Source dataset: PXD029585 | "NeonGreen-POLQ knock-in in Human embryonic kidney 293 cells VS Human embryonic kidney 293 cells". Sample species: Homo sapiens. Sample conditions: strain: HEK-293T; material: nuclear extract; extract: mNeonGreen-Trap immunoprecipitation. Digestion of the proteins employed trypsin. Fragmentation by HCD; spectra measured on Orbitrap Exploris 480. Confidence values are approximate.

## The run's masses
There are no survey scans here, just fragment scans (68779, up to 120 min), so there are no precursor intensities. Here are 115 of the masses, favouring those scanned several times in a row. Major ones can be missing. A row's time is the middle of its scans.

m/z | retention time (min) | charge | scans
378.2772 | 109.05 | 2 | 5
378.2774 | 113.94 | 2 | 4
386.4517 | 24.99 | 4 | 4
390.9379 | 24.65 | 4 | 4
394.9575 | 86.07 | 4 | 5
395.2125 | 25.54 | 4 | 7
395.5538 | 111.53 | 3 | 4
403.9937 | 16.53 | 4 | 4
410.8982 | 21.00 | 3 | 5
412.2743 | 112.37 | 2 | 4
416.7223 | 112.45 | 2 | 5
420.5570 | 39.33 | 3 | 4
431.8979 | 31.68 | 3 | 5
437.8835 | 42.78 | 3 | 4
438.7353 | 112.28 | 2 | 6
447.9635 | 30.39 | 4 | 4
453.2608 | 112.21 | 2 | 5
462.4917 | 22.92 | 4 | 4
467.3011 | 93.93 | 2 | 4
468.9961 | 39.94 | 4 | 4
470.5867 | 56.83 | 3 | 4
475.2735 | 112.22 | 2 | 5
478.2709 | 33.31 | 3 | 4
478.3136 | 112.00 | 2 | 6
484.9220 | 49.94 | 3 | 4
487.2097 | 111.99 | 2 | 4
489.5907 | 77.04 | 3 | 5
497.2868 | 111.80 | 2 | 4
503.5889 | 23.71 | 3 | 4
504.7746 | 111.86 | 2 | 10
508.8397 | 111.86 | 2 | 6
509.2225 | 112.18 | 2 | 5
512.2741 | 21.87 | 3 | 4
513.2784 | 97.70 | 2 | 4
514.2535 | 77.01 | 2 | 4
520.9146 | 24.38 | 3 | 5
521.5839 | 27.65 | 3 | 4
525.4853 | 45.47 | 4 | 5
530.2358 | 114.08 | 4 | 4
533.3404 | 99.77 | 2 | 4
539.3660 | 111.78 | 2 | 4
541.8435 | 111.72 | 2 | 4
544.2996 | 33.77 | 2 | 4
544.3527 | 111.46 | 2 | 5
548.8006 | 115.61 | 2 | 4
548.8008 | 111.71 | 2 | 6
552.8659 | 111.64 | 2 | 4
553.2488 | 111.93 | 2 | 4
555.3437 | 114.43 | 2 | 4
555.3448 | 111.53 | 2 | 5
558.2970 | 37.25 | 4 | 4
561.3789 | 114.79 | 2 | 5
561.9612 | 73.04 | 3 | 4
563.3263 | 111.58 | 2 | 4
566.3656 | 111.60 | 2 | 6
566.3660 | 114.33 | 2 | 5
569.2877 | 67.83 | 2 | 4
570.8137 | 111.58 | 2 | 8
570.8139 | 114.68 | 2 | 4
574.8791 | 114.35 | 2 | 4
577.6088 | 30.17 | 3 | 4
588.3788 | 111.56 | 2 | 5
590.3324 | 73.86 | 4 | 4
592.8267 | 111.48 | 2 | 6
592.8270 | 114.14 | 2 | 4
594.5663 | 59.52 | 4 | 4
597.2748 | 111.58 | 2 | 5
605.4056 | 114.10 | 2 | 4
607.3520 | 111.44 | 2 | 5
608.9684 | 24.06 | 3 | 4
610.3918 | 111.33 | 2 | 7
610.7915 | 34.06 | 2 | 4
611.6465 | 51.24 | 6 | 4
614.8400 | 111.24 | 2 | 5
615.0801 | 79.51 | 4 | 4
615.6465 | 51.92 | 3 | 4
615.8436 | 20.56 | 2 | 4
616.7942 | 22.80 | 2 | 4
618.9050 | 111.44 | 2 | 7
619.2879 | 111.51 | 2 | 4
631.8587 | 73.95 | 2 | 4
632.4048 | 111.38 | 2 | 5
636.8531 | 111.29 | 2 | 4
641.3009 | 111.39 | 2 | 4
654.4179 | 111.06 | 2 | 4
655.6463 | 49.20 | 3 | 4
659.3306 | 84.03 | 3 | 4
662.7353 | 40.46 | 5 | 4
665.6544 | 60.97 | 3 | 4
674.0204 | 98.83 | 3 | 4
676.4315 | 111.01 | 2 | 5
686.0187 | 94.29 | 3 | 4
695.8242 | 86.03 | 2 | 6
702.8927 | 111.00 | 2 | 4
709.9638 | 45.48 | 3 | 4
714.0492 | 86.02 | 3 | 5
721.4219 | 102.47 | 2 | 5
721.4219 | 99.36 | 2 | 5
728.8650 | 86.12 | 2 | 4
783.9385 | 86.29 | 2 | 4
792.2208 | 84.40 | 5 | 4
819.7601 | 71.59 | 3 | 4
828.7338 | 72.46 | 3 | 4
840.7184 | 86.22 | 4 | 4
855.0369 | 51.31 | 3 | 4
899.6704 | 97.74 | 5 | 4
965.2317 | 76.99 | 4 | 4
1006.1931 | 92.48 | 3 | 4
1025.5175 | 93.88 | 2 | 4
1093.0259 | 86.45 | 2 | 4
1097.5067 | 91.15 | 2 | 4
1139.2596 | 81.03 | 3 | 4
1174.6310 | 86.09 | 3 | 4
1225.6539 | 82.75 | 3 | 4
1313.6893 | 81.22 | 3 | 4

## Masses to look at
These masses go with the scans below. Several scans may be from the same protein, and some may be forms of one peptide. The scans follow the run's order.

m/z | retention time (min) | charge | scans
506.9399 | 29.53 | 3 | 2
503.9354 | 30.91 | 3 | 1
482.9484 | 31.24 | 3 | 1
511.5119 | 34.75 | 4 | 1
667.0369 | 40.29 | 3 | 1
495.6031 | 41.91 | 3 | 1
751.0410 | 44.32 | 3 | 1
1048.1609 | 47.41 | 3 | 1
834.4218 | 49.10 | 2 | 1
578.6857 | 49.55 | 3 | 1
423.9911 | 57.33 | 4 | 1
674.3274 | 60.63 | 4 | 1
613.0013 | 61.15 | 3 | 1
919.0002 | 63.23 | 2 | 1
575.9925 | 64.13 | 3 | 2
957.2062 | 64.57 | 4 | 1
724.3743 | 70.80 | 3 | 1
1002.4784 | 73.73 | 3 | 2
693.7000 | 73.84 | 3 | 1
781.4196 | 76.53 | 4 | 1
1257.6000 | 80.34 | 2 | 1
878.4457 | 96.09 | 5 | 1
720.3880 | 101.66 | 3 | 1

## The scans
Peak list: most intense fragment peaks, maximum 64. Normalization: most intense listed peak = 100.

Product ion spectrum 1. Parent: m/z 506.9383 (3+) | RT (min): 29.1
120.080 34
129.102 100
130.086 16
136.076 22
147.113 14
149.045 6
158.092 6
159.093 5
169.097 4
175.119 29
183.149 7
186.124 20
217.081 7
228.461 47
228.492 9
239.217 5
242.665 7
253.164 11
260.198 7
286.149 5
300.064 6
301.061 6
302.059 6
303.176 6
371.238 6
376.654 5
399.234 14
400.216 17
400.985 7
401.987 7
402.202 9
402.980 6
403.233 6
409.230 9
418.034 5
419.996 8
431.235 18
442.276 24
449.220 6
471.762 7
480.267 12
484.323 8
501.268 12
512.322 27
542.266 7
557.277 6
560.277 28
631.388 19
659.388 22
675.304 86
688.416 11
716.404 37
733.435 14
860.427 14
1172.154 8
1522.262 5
Leading candidate: LRELFGKDEQQR
ID confidence: very strong, 99%
Assignments: 120.08 (F immonium) | 158.09 (y1-NH3) | 175.12 (y1) | 186.12 (int GK) | 253.16 (b2-NH3) | 286.15 (y2-NH3) | 303.18 (y2) | 371.24 (a3) | 399.23 (b3) | 402.20 (y6++) | 431.24 (y3) | 480.27 (b8++) | 484.32 (a4) | 501.27 (prec-NH3+++) | 512.32 (b4) | 542.27 (y4-H2O) | 560.28 (y4) | 631.39 (a5) | 659.39 (b5) | 675.30 (y5) | 688.42 (a6) | 716.40 (b6) | 860.43 (y7)

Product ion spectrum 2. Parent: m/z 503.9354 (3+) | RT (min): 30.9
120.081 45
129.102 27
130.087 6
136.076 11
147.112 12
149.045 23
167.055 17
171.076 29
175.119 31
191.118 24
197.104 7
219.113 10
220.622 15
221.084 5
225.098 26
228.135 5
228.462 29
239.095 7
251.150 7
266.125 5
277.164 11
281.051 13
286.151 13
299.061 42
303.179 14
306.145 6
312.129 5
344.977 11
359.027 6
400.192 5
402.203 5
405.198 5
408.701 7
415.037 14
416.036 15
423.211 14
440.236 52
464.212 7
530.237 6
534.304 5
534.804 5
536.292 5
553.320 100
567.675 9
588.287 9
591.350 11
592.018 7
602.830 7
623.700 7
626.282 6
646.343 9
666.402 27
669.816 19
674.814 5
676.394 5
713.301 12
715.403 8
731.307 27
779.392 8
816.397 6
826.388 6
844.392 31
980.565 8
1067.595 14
Leading candidate: AFSHSSNLILHQR
ID confidence: very strong, 99%
Assignments: 120.08 (F immonium) | 175.12 (y1) | 191.12 (a2) | 197.10 (int SH-CO) | 219.11 (b2) | 220.62 (y3++) | 225.10 (int SH) | 228.14 (int NL) | 251.15 (int LH) | 266.13 (int HQ) | 277.16 (y4++) | 286.15 (y2-NH3) | 303.18 (y2) | 306.15 (b3) | 312.13 (int SHS) | 423.21 (y3-NH3) | 440.24 (y3) | 530.24 (b5) | 534.30 (y9++) | 534.80 (y9++ isotope) | 536.29 (y4-NH3) | 553.32 (y4) | 602.83 (y10++) | 646.34 (y11++) | 666.40 (y5) | 713.30 (b7-H2O) | 731.31 (b7) | 816.40 (a8) | 826.39 (b8-H2O) | 844.39 (b8) | 980.57 (y8) | 1067.60 (y9)

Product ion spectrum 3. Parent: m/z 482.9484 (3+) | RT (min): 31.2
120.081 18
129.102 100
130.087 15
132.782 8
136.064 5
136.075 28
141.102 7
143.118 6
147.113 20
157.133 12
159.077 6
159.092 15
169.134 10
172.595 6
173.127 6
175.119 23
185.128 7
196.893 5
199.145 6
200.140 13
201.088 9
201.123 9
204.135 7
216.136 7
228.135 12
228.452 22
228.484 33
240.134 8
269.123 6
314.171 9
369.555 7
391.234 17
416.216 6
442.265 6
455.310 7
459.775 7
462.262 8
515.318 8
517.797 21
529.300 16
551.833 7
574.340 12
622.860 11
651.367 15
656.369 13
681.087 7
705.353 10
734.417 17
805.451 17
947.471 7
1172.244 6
Leading candidate: SKEALLASQKPFK
ID confidence: very strong, 99%
Assignments: 120.08 (F immonium) | 129.10 (y1-H2O) | 130.09 (y1-NH3) | 147.11 (y1) | 216.14 (b2) | 314.17 (int EAL) | 391.23 (y3) | 416.22 (b4) | 442.27 (int KEAL) | 459.78 (y8++) | 529.30 (b5) | 551.83 (y10++) | 734.42 (y6) | 805.45 (y7)

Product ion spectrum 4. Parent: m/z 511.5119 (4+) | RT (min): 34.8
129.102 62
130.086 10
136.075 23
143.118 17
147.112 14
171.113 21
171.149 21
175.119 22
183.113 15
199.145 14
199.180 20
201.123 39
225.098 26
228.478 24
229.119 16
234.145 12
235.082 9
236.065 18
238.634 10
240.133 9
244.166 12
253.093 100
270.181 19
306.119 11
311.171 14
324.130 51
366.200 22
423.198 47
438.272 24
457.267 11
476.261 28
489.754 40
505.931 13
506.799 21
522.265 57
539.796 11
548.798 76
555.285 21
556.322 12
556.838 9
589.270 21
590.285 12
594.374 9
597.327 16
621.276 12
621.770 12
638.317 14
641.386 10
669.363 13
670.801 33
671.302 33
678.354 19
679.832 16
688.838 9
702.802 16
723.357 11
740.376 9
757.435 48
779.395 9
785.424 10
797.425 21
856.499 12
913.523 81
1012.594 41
Leading candidate: LDLGAQGKGQGHQYELNSK
ID confidence: weak, 60%
Assignments: 129.10 (y1-H2O) | 130.09 (y1-NH3) | 136.08 (Y immonium) | 147.11 (y1) | 201.12 (a2) | 229.12 (b2) | 234.15 (y2) | 638.32 (b7-NH3) | 723.36 (y13++)
Apparently also in the isolation window: DHAVVVGVYRPPPK (3+, m/z 511.96): 244.17 (y2) | 253.09 (b2) | 324.13 (b3) | 423.20 (b4) | 438.27 (y4) | 522.27 (b5) | 594.37 (y5) | 678.35 (b7) | 757.44 (y6) | 856.50 (y7) | 913.52 (y8) | 1012.59 (y9)

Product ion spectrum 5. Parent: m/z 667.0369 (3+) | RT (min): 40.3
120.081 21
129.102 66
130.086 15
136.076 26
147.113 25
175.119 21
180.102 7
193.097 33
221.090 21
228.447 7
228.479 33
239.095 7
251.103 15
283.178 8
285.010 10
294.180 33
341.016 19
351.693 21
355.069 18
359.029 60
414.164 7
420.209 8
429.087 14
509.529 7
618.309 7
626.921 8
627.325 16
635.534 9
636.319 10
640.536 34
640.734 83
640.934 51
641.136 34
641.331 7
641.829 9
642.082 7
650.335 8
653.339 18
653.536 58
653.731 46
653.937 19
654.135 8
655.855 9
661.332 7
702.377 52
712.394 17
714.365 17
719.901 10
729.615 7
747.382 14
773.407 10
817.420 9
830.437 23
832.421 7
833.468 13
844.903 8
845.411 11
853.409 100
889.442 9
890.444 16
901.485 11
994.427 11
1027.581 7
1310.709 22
Leading candidate: GYLGAVKPLAGAAGAPGKGSEK
ID confidence: very strong, 99%
Assignments: 129.10 (y1-H2O) | 130.09 (y1-NH3) | 136.08 (Y immonium) | 147.11 (y1) | 193.10 (a2) | 221.09 (b2) | 283.18 (int PGK) | 351.69 (y7++) | 420.21 (y4) | 655.86 (y15++) | 702.38 (y7) | 719.90 (y16++) | 773.41 (y8) | 830.44 (y9) | 833.47 (y19++) | 901.49 (y10) | 1027.58 (b11) | 1310.71 (y15)

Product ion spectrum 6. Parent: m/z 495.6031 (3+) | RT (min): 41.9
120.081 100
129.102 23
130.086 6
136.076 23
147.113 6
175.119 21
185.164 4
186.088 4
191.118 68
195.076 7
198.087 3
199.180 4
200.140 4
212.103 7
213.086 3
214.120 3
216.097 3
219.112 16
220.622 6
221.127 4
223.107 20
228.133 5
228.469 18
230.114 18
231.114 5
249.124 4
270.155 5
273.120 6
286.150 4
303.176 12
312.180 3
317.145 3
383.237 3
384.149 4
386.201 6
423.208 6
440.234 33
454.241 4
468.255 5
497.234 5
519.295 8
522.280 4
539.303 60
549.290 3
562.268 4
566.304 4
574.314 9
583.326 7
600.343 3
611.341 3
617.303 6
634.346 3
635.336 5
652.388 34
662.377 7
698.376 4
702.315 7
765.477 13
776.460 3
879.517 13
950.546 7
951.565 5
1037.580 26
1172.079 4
Leading candidate: AFTQSANLIVHQR
ID confidence: very strong, 99%
Assignments: 120.08 (F immonium) | 175.12 (y1) | 186.09 (int AN) | 191.12 (a2) | 198.09 (int QS-H2O) | 200.14 (int NL-CO) | 212.10 (int TQ-H2O) | 216.10 (int QS) | 219.11 (b2) | 220.62 (y3++) | 221.13 (int FT-CO) | 228.13 (int NL) | 230.11 (int TQ) | 231.11 (int FT-H2O) | 249.12 (int FT) | 270.16 (y4++) | 273.12 (int SAN) | 286.15 (y2-NH3) | 303.18 (y2) | 317.15 (int TQS) | 383.24 (y6++) | 386.20 (int SANL) | 423.21 (y3-NH3) | 440.23 (y3) | 519.30 (y9++) | 522.28 (y4-NH3) | 539.30 (y4) | 574.31 (y10-H2O++) | 583.33 (y10++) | 652.39 (y5) | 698.38 (y12-H2O++) | 702.32 (b7-H2O) | 765.48 (y6) | 879.52 (y7) | 950.55 (y8) | 1037.58 (y9)

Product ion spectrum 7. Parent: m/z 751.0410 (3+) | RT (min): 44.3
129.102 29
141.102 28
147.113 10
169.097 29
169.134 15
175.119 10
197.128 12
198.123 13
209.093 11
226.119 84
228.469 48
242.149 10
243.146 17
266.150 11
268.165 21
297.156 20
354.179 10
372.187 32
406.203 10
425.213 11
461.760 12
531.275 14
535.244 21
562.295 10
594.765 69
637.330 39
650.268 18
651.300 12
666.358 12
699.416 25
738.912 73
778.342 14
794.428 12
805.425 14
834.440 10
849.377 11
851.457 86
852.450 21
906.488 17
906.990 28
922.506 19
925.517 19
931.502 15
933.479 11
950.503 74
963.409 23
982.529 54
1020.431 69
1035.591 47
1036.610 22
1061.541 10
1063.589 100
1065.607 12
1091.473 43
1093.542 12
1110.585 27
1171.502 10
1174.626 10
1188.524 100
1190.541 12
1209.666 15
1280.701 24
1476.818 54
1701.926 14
Leading candidate: SENPRGPLVLPAGGGAQDESGSR
ID confidence: very strong, 99%
Assignments: 175.12 (y1) | 226.12 (int PAG) | 268.17 (int GPL) | 406.20 (y4) | 535.24 (y5) | 594.77 (y13++) | 650.27 (y6) | 651.30 (y14++) | 778.34 (y7) | 849.38 (y8) | 922.51 (a9) | 933.48 (b9-NH3) | 950.50 (b9) | 963.41 (y10) | 1020.43 (y11) | 1035.59 (a10) | 1063.59 (b10) | 1091.47 (y12) | 1171.50 (y13-NH3) | 1188.52 (y13)
Apparently also in the isolation window: NKEPPAPAQQLQPQPVAVQGPEPARVEK (4+, m/z 751.66): 147.11 (y1) | 243.15 (b2) | 372.19 (b3) | 637.33 (b6) | 699.42 (y6) | 982.53 (y9) | 1061.54 (b10) | 1110.59 (y10) | 1174.63 (b11) | 1476.82 (y14) | 1701.93 (y16)

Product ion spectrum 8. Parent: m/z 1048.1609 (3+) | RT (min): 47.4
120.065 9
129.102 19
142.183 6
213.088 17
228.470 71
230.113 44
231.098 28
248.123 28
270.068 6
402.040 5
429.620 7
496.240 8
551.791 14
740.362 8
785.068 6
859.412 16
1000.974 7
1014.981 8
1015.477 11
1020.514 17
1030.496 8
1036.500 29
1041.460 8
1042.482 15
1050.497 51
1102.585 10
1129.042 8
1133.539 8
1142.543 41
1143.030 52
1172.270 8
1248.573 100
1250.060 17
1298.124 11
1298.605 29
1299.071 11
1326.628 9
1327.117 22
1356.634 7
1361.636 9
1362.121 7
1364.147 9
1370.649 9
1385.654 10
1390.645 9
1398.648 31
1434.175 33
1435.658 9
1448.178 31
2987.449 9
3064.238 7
Leading candidate: LSNTGEYESQRFRASSQSAPSPDVGSGVQT
ID confidence: strong, 90%
Assignments: 120.07 (y1) | 213.09 (int PD) | 230.11 (y2-H2O) | 231.10 (y2-NH3) | 248.12 (y2) | 496.24 (int PSPDV) | 859.41 (y9) | 1014.98 (b18++) | 1015.48 (b18++ isotope) | 1042.48 (prec-NH3+++) | 1050.50 (b19++) | 1133.54 (b21-H2O++) | 1142.54 (b21++) | 1248.57 (b23++) | 1298.12 (b24++) | 1326.63 (b25++) | 1327.12 (y25-NH3++) | 1361.64 (b26-NH3++) | 1364.15 (y26++) | 1398.65 (b27++) | 1448.18 (b28++)

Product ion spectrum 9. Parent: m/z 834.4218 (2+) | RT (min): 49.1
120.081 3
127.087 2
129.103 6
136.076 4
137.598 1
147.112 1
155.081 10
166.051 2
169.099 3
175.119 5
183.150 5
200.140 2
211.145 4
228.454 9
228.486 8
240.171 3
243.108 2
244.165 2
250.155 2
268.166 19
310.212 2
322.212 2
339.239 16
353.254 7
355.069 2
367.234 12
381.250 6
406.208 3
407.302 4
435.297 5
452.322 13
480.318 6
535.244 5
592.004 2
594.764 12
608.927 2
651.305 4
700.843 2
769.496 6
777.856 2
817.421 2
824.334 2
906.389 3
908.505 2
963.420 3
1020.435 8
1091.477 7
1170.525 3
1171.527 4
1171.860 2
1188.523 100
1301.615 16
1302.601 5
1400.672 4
Against scan 7, this peptide measures about 583.27 Da lighter. Recurring here: scan 7's y4, y5, y10, y11, y12, y13, y13++ and y14++. Moved by the same mass: that scan's b9 to 367.23 (b4 here), b10 to 480.32 (b5 here).
Leading candidate: GPLVLPAGGGAQDESGSR
ID confidence: very strong, 99%
Assignments: 127.09 (a2) | 155.08 (b2) | 169.10 (int PA) | 175.12 (y1) | 183.15 (int PL-CO) | 211.15 (int PL) | 240.17 (a3) | 243.11 (int AGGG) | 250.16 (b3-H2O) | 268.17 (b3) | 310.21 (int PLV) | 339.24 (a4) | 367.23 (b4) | 381.25 (int VLPA) | 406.21 (y4) | 452.32 (a5) | 480.32 (b5) | 535.24 (y5) | 594.76 (y13++) | 651.31 (y14++) | 700.84 (y15++) | 906.39 (y9) | 963.42 (y10) | 1020.44 (y11) | 1091.48 (y12) | 1170.53 (y13-H2O) | 1171.53 (y13-H2O isotope) | 1188.52 (y13) | 1301.62 (y14) | 1400.67 (y15)

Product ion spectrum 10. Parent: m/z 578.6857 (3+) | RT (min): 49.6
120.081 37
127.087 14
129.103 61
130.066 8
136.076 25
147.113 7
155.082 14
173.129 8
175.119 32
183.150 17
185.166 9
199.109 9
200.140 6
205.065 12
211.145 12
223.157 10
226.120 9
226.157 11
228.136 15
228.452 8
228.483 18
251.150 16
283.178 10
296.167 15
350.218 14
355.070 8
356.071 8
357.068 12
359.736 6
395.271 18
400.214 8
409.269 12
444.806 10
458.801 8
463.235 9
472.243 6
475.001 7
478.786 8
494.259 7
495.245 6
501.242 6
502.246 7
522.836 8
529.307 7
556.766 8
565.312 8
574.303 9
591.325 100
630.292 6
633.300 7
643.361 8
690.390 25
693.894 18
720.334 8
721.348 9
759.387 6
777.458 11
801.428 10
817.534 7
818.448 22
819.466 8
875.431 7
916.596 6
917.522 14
Leading candidate: GPKPKPLVVQVPTFAR
ID confidence: very strong, 99%
Assignments: 120.08 (F immonium) | 127.09 (a2) | 155.08 (b2) | 175.12 (y1) | 183.15 (int PL-CO) | 199.11 (int PT) | 200.14 (int VQ-CO) | 211.15 (int PL) | 226.16 (int PK) | 228.14 (int VQ) | 283.18 (b3) | 296.17 (y5++) | 359.74 (b7++) | 409.27 (b8++) | 458.80 (b9++) | 522.84 (b10++) | 574.30 (y5-NH3) | 591.33 (y5) | 690.39 (y6) | 801.43 (y7-NH3) | 817.53 (b8) | 818.45 (y7) | 916.60 (b9) | 917.52 (y8)

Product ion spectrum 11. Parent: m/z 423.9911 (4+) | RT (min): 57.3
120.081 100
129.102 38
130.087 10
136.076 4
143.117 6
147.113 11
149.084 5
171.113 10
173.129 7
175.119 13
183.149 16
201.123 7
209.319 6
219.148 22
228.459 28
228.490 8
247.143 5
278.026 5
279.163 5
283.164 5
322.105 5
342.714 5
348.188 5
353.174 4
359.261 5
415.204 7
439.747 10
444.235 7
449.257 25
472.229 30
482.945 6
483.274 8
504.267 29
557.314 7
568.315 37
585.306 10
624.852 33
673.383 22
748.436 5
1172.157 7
Leading candidate: FVTPLKEALEAYRR
ID confidence: very strong, 99%
Assignments: 120.08 (F immonium) | 136.08 (Y immonium) | 173.13 (int VT-CO) | 175.12 (y1) | 201.12 (int VT) | 219.15 (a2) | 247.14 (b2) | 283.16 (y4++) | 348.19 (b3) | 439.75 (y7++) | 449.26 (y11+++) | 482.95 (y12+++) | 504.27 (y8++) | 568.32 (y9++) | 624.85 (y10++) | 673.38 (y11++)

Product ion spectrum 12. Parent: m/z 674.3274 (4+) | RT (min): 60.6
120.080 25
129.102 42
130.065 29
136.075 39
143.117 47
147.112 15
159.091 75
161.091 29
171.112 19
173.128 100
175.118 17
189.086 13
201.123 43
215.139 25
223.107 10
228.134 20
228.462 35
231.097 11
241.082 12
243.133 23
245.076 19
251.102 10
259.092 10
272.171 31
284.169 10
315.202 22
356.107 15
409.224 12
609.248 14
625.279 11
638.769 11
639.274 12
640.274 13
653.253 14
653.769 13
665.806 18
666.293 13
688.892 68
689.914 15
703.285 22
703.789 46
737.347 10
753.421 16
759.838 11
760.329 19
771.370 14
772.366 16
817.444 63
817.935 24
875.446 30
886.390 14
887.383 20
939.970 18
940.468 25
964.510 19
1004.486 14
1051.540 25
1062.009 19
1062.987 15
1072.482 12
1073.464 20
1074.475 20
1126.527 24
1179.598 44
Leading candidate: SILEEDEEDEEPPRVLLYHEPR
ID confidence: very strong, 99%
Assignments: 136.08 (Y immonium) | 173.13 (a2) | 175.12 (y1) | 201.12 (b2) | 272.17 (y2) | 688.89 (y11++) | 753.42 (y12++) | 817.94 (y13++) | 875.45 (y14++) | 939.97 (y15++) | 940.47 (y15++ isotope) | 1004.49 (y16++) | 1062.01 (y17++) | 1126.53 (y18++)

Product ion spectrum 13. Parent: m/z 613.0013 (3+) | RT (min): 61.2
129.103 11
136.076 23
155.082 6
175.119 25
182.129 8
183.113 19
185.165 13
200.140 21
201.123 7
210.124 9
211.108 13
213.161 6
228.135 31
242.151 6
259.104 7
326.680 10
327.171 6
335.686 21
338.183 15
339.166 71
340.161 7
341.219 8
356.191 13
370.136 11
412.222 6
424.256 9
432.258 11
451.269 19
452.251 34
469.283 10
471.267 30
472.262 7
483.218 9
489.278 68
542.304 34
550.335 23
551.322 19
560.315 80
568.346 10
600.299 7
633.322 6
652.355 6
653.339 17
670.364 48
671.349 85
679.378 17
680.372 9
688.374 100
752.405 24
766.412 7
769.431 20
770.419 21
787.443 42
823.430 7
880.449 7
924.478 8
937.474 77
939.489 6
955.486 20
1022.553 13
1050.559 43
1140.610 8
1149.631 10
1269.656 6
Leading candidate: LIPMLNPDGVVRGHYR
ID confidence: strong, 90%
Assignments: 136.08 (Y immonium) | 175.12 (y1) | 338.18 (y2) | 472.26 (y8++) | 550.34 (b5-H2O) | 568.35 (b5) | 671.35 (y5-NH3) | 688.37 (y5) | 770.42 (y6-NH3) | 787.44 (y6) | 823.43 (b15-NH3++) | 1050.56 (b10) | 1149.63 (b11) | 1269.66 (y11)

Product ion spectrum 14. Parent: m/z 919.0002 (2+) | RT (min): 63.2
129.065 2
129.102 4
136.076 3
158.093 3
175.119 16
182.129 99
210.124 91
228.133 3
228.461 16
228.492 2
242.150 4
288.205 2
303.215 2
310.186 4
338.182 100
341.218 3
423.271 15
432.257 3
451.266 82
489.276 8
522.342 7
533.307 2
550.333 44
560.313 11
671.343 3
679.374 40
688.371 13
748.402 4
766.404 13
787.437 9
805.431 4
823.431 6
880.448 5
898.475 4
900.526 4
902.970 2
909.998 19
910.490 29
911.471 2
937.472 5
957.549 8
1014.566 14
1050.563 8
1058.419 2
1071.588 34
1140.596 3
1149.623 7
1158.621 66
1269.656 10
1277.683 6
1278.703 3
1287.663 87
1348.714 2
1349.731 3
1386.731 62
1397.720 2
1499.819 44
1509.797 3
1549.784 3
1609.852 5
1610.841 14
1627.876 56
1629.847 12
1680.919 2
The same neutral mass as scan 13, in a different charge state, but 2 min later. Recurring here: scan 13's b10, b11, y1, y2, y5, y6 and y11.
Leading candidate: LIPMLNPDGVVRGHYR
ID confidence: strong, 90%
Assignments: 136.08 (Y immonium) | 158.09 (y1-NH3) | 175.12 (y1) | 338.18 (y2) | 550.33 (b5-H2O) | 671.34 (y5-NH3) | 688.37 (y5) | 787.44 (y6) | 823.43 (b15-NH3++) | 910.00 (prec-H2O++) | 910.49 (prec-NH3++) | 1050.56 (b10) | 1149.62 (b11) | 1269.66 (y11) | 1499.82 (b14) | 1610.84 (y14)

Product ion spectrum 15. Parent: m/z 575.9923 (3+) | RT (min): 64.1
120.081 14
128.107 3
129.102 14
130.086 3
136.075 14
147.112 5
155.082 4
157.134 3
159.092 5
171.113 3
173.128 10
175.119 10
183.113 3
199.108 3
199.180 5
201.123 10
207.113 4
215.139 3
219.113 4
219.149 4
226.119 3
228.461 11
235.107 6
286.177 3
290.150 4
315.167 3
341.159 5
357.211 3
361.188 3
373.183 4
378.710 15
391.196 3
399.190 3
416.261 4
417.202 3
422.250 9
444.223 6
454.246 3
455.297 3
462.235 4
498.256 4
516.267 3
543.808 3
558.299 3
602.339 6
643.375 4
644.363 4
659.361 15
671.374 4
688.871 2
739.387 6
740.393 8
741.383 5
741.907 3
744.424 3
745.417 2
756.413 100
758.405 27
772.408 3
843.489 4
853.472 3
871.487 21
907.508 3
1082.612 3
Leading candidate: VTESVKNIVPGWLQR
ID confidence: very strong, 99%
Assignments: 155.08 (int PG) | 159.09 (W immonium) | 173.13 (a2) | 175.12 (y1) | 183.11 (b2-H2O) | 201.12 (b2) | 341.16 (int PGW) | 378.71 (y6++) | 399.19 (b4-H2O) | 416.26 (y3) | 417.20 (b4) | 454.25 (int PGWL) | 455.30 (int VKNI) | 498.26 (b5-H2O) | 516.27 (b5) | 602.34 (y4) | 644.36 (b6) | 659.36 (y5) | 739.39 (y6-NH3) | 740.39 (b7-H2O) | 741.38 (b7-NH3) | 756.41 (y6) | 758.41 (b7) | 843.49 (a8) | 853.47 (b8-H2O) | 871.49 (b8) | 1082.61 (y9)

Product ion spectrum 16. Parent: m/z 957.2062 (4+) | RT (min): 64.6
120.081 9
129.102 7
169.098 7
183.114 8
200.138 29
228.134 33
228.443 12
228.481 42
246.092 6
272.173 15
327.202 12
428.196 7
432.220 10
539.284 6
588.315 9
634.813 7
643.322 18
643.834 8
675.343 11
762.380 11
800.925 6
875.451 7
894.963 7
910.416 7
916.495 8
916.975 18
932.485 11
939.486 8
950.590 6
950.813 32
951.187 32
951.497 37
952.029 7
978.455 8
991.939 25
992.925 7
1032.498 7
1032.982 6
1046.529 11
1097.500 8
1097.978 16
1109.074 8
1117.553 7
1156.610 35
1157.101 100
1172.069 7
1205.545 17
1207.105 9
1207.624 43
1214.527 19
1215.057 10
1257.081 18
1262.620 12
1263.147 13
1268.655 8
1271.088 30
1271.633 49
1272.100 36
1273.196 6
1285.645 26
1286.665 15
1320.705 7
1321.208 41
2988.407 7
Leading candidate: NMTPGQNREQRESGFSYPNFSLPAANGLSSGVGGGGGK
ID confidence: strong, 90%
Assignments: 120.08 (F immonium) | 129.10 (y1-H2O) | 246.09 (b2) | 432.22 (y6) | 588.32 (y8) | 634.81 (y16-NH3++) | 643.32 (y16++) | 675.34 (y9) | 762.38 (y10) | 875.45 (y11) | 910.42 (b16++) | 932.49 (y12) | 991.94 (b17++) | 1046.53 (y13) | 1097.50 (b19++) | 1117.55 (y14) | 1205.55 (b21-H2O++) | 1214.53 (b21++) | 1271.09 (b22++) | 1285.65 (y16)

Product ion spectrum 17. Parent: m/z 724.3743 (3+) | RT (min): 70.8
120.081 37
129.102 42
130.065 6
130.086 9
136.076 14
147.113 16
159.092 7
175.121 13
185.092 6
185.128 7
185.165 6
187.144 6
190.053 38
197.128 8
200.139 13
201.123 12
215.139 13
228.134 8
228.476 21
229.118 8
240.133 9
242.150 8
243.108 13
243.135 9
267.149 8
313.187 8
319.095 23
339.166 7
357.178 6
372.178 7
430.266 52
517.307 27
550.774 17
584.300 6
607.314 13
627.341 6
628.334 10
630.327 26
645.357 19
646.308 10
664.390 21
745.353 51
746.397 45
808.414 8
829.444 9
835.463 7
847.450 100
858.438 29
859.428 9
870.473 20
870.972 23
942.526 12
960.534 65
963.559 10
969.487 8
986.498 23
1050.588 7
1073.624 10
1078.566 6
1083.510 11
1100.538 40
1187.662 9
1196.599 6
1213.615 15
Leading candidate: (ac)-M(ox)ELPAVGEHVFAVESIEKK
ID confidence: strong, 90%
Assignments: 120.08 (F immonium) | 129.10 (y1-H2O) | 130.09 (y1-NH3) | 147.11 (y1) | 190.05 (b1) | 319.10 (b2) | 870.47 (y16++) | 870.97 (y16++ isotope) | 1050.59 (y9)

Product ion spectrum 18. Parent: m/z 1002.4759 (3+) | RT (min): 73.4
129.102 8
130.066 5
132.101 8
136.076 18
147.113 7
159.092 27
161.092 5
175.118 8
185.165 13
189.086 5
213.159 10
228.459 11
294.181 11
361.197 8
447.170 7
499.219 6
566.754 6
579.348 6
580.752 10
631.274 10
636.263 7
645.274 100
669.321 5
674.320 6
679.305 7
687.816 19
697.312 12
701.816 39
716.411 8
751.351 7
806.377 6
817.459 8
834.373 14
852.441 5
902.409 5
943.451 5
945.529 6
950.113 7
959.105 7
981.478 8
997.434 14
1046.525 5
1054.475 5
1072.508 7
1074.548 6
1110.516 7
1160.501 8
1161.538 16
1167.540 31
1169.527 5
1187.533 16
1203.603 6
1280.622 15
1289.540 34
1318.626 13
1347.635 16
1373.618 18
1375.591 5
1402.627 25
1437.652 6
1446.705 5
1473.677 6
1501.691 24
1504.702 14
Leading candidate: AQGMPEGGGALAEGFQVRMFEFQNFER at M+2
ID confidence: very weak, 25%
Also possible: AQGMPEGGGALAEGFQVRMFEFQN(deam)FER at M+1 (very weak, 5%)
Either deamidation, or the instrument picked a heavier isotope.
Assignments for the first candidate: 175.12 (y1) | 1169.53 (b13) | 1373.62 (b15) | 1402.63 (y25++) | 1473.68 (a16) | 1501.69 (b16)

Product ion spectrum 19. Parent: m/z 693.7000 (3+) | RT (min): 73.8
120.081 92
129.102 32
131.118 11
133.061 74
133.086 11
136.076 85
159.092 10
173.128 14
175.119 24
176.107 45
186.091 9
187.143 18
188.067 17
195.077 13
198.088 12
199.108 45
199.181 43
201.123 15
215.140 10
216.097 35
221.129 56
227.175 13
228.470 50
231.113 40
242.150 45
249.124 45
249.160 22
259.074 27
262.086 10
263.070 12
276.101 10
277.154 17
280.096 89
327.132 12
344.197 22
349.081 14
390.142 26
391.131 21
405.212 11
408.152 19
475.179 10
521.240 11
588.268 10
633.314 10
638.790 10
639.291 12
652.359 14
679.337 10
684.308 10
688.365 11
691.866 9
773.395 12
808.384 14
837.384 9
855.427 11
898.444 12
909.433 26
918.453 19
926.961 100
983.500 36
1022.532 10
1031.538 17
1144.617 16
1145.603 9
Leading candidate: ILGSYYGFRGEALPPWPR
ID confidence: strong, 90%
Assignments: 120.08 (F immonium) | 136.08 (Y immonium) | 159.09 (W immonium) | 175.12 (y1) | 199.18 (a2) | 227.18 (b2) | 652.36 (y5) | 679.34 (b6-H2O) | 691.87 (y12++) | 773.40 (y13++) | 898.44 (y15++) | 918.45 (y16-NH3++) | 926.96 (y16++) | 983.50 (y17++) | 1022.53 (y9)

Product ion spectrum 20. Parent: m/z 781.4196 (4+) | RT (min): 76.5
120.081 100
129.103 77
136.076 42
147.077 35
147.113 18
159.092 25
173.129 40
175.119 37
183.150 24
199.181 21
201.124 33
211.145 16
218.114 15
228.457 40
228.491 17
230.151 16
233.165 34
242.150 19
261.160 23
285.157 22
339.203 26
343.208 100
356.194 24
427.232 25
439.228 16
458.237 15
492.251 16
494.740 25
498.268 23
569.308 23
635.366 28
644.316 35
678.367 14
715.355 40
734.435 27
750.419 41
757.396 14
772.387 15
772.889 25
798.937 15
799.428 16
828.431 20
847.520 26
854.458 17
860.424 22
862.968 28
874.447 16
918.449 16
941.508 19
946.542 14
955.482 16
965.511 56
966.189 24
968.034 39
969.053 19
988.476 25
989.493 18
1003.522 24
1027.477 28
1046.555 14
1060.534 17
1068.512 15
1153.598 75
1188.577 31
Leading candidate: LSPTKEAFGEQPLQLTTKPDLLAWDPAR
ID confidence: very strong, 99%
Assignments: 120.08 (F immonium) | 159.09 (W immonium) | 173.13 (a2) | 175.12 (y1) | 201.12 (b2) | 339.20 (int QPL) | 343.21 (y3) | 458.24 (y4) | 644.32 (y5) | 715.36 (y6) | 798.94 (y14++) | 799.43 (y21+++) | 828.43 (y7) | 854.46 (y15-NH3++) | 862.97 (y15++) | 941.51 (y8) | 968.03 (y17++) | 1060.53 (b10) | 1153.60 (y10) | 1188.58 (b11)

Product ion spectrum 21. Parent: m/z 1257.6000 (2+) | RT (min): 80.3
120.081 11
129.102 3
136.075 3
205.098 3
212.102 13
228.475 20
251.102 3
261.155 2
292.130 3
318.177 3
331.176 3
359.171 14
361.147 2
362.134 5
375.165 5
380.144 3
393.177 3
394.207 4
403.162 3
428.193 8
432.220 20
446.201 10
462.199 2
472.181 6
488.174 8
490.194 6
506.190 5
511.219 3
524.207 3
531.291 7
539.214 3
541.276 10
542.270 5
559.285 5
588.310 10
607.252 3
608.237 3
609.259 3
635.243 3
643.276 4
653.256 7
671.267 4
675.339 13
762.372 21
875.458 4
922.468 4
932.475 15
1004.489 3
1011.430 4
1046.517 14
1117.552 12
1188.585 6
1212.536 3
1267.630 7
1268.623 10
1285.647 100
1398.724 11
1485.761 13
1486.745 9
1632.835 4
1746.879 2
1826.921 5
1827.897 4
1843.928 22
Compared with scan 16, this peptide measures about 1311.61 Da lighter. Recurring here: that scan's y8, y9, y10, y11, y12, y13, y14 and y16.
Leading candidate: ESGFSYPNFSLPAANGLSSGVGGGGGK
ID confidence: very strong, 99%
Assignments: 120.08 (F immonium) | 129.10 (y1-H2O) | 136.08 (Y immonium) | 205.10 (int GF) | 212.10 (int PN) | 251.10 (int SY) | 261.16 (y3) | 292.13 (int SGF) | 318.18 (y4) | 359.17 (int PNF) | 375.17 (int YPN) | 403.16 (b4-H2O) | 432.22 (y6) | 446.20 (int PNFS) | 462.20 (int SYPN) | 490.19 (b5-H2O) | 531.29 (y7) | 559.29 (y14++) | 588.31 (y8) | 643.28 (a6) | 653.26 (b6-H2O) | 671.27 (b6) | 675.34 (y9) | 762.37 (y10) | 875.46 (y11) | 922.47 (y21++) | 932.48 (y12) | 1011.43 (b9-H2O) | 1046.52 (y13) | 1117.55 (y14) | 1188.59 (y15) | 1212.54 (b11-NH3) | 1267.63 (y16-H2O) | 1268.62 (y16-NH3) | 1285.65 (y16) | 1398.72 (y17) | 1485.76 (y18) | 1632.84 (y19) | 1746.88 (y20) | 1826.92 (y21-NH3) | 1843.93 (y21)

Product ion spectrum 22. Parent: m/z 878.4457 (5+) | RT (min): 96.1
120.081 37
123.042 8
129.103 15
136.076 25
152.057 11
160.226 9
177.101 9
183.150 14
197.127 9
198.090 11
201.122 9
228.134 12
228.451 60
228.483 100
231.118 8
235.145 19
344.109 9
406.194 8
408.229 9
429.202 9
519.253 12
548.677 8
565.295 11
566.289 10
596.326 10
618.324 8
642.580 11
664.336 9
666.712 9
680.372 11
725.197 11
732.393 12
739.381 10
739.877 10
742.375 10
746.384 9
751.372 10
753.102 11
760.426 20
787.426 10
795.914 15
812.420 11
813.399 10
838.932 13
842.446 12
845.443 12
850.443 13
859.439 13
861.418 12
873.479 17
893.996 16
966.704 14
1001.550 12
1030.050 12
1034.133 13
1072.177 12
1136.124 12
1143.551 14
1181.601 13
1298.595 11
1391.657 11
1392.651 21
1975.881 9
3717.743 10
Leading candidate: YVQQVQVSCFNELEVCIHPDGVIPVLTFLRDHTNAQFK at M+1
ID confidence: weak, 55%
Assignments: 120.08 (F immonium) | 129.10 (y1-H2O) | 136.08 (Y immonium) | 235.15 (a2) | 519.25 (b4) | 596.33 (y15+++) | 618.32 (b5) | 739.38 (y12++) | 739.88 (y12++ isotope) | 746.38 (b6) | 795.91 (y13++) | 845.44 (b7) | 894.00 (y15++) | 1181.60 (b31+++)

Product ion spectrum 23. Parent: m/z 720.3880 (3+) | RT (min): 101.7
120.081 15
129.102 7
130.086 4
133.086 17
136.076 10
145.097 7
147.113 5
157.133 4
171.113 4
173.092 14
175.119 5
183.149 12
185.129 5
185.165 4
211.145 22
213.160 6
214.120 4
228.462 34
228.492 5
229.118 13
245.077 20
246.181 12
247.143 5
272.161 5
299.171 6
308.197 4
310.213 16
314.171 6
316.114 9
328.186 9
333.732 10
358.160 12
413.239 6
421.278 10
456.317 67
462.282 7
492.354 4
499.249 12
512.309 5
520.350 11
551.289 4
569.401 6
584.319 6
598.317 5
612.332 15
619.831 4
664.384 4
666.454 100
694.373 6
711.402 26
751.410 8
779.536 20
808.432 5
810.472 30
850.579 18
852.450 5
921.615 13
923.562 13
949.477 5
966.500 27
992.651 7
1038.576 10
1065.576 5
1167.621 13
Leading candidate: TAVFVTIFNTVNTSLNVYR
ID confidence: strong, 90%
Assignments: 120.08 (F immonium) | 136.08 (Y immonium) | 145.10 (a2) | 173.09 (b2) | 175.12 (y1) | 272.16 (b3) | 551.29 (y4) | 664.38 (y5) | 751.41 (y6) | 852.45 (y7) | 949.48 (y8-NH3) | 966.50 (y8) | 1065.58 (y9)

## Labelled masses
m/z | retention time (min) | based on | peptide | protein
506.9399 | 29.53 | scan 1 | LRELFGKDEQQR | TIMMDC1
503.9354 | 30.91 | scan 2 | AFSHSSNLILHQR | ZKSCAN1
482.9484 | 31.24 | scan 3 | SKEALLASQKPFK | FAM161A
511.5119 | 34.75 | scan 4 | LDLGAQGKGQGHQYELNSK (uncertain) | CBX4, if the peptide is right
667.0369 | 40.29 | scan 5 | GYLGAVKPLAGAAGAPGKGSEK | CBX4
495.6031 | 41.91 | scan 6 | AFTQSANLIVHQR | ZNF35
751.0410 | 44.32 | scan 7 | SENPRGPLVLPAGGGAQDESGSR | PWWP3A
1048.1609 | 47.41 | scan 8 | LSNTGEYESQRFRASSQSAPSPDVGSGVQT | PNKD
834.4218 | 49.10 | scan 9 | GPLVLPAGGGAQDESGSR | PWWP3A
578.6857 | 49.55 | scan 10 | GPKPKPLVVQVPTFAR | CBX4
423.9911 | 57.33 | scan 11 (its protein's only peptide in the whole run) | FVTPLKEALEAYRR | POLE3 (rests on one peptide)
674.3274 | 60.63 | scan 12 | SILEEDEEDEEPPRVLLYHEPR | PWWP3A
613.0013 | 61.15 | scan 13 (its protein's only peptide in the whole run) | LIPMLNPDGVVRGHYR | AGBL5 (rests on one peptide)
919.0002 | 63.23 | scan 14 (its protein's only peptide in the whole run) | LIPMLNPDGVVRGHYR | AGBL5 (rests on one peptide)
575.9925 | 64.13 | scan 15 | VTESVKNIVPGWLQR | NUP153
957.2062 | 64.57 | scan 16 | NMTPGQNREQRESGFSYPNFSLPAANGLSSGVGGGGGK | NUP153
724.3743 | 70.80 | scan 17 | (ac)-M(ox)ELPAVGEHVFAVESIEKK | CBX4
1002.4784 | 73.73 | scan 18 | AQGMPEGGGALAEGFQVRMFEFQNFER at M+2 (only a guess) | MFN2, if the peptide is right
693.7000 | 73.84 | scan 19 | ILGSYYGFRGEALPPWPR | SLC25A42
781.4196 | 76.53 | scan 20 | LSPTKEAFGEQPLQLTTKPDLLAWDPAR | CBX4
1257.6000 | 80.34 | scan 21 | ESGFSYPNFSLPAANGLSSGVGGGGGK | NUP153
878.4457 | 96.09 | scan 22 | YVQQVQVSCFNELEVCIHPDGVIPVLTFLRDHTNAQFK at M+1 (uncertain) | NDUFS3, if the peptide is right
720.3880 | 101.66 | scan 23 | TAVFVTIFNTVNTSLNVYR | TIMMDC1

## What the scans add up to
- Scans 1 and 23: 2 peptides of Complex I assembly factor TIMMDC1, mitochondrial (TIMMDC1, Q9NPL8). These scans cover residues 58-69 and 142-160 of its 285 residues.
- Scans 5, 10, 17 and 20: 4 peptides of E3 SUMO-protein ligase CBX4 (CBX4, O00257). These scans cover residues 1-19, 73-88, 206-227 and 348-375 of its 560 residues. Scan 4 may belong here too.
- Scans 7, 9 and 12: 3 peptides of PWWP domain-containing DNA repair factor 3A (PWWP3A, Q2TAK8). These scans cover residues 183-205 and 386-407 of its 710 residues.
- Scans 15, 16 and 21: 3 peptides of Nuclear pore complex protein Nup153 (NUP153, P49790). These scans cover residues 43-57 and 411-448 of its 1475 residues.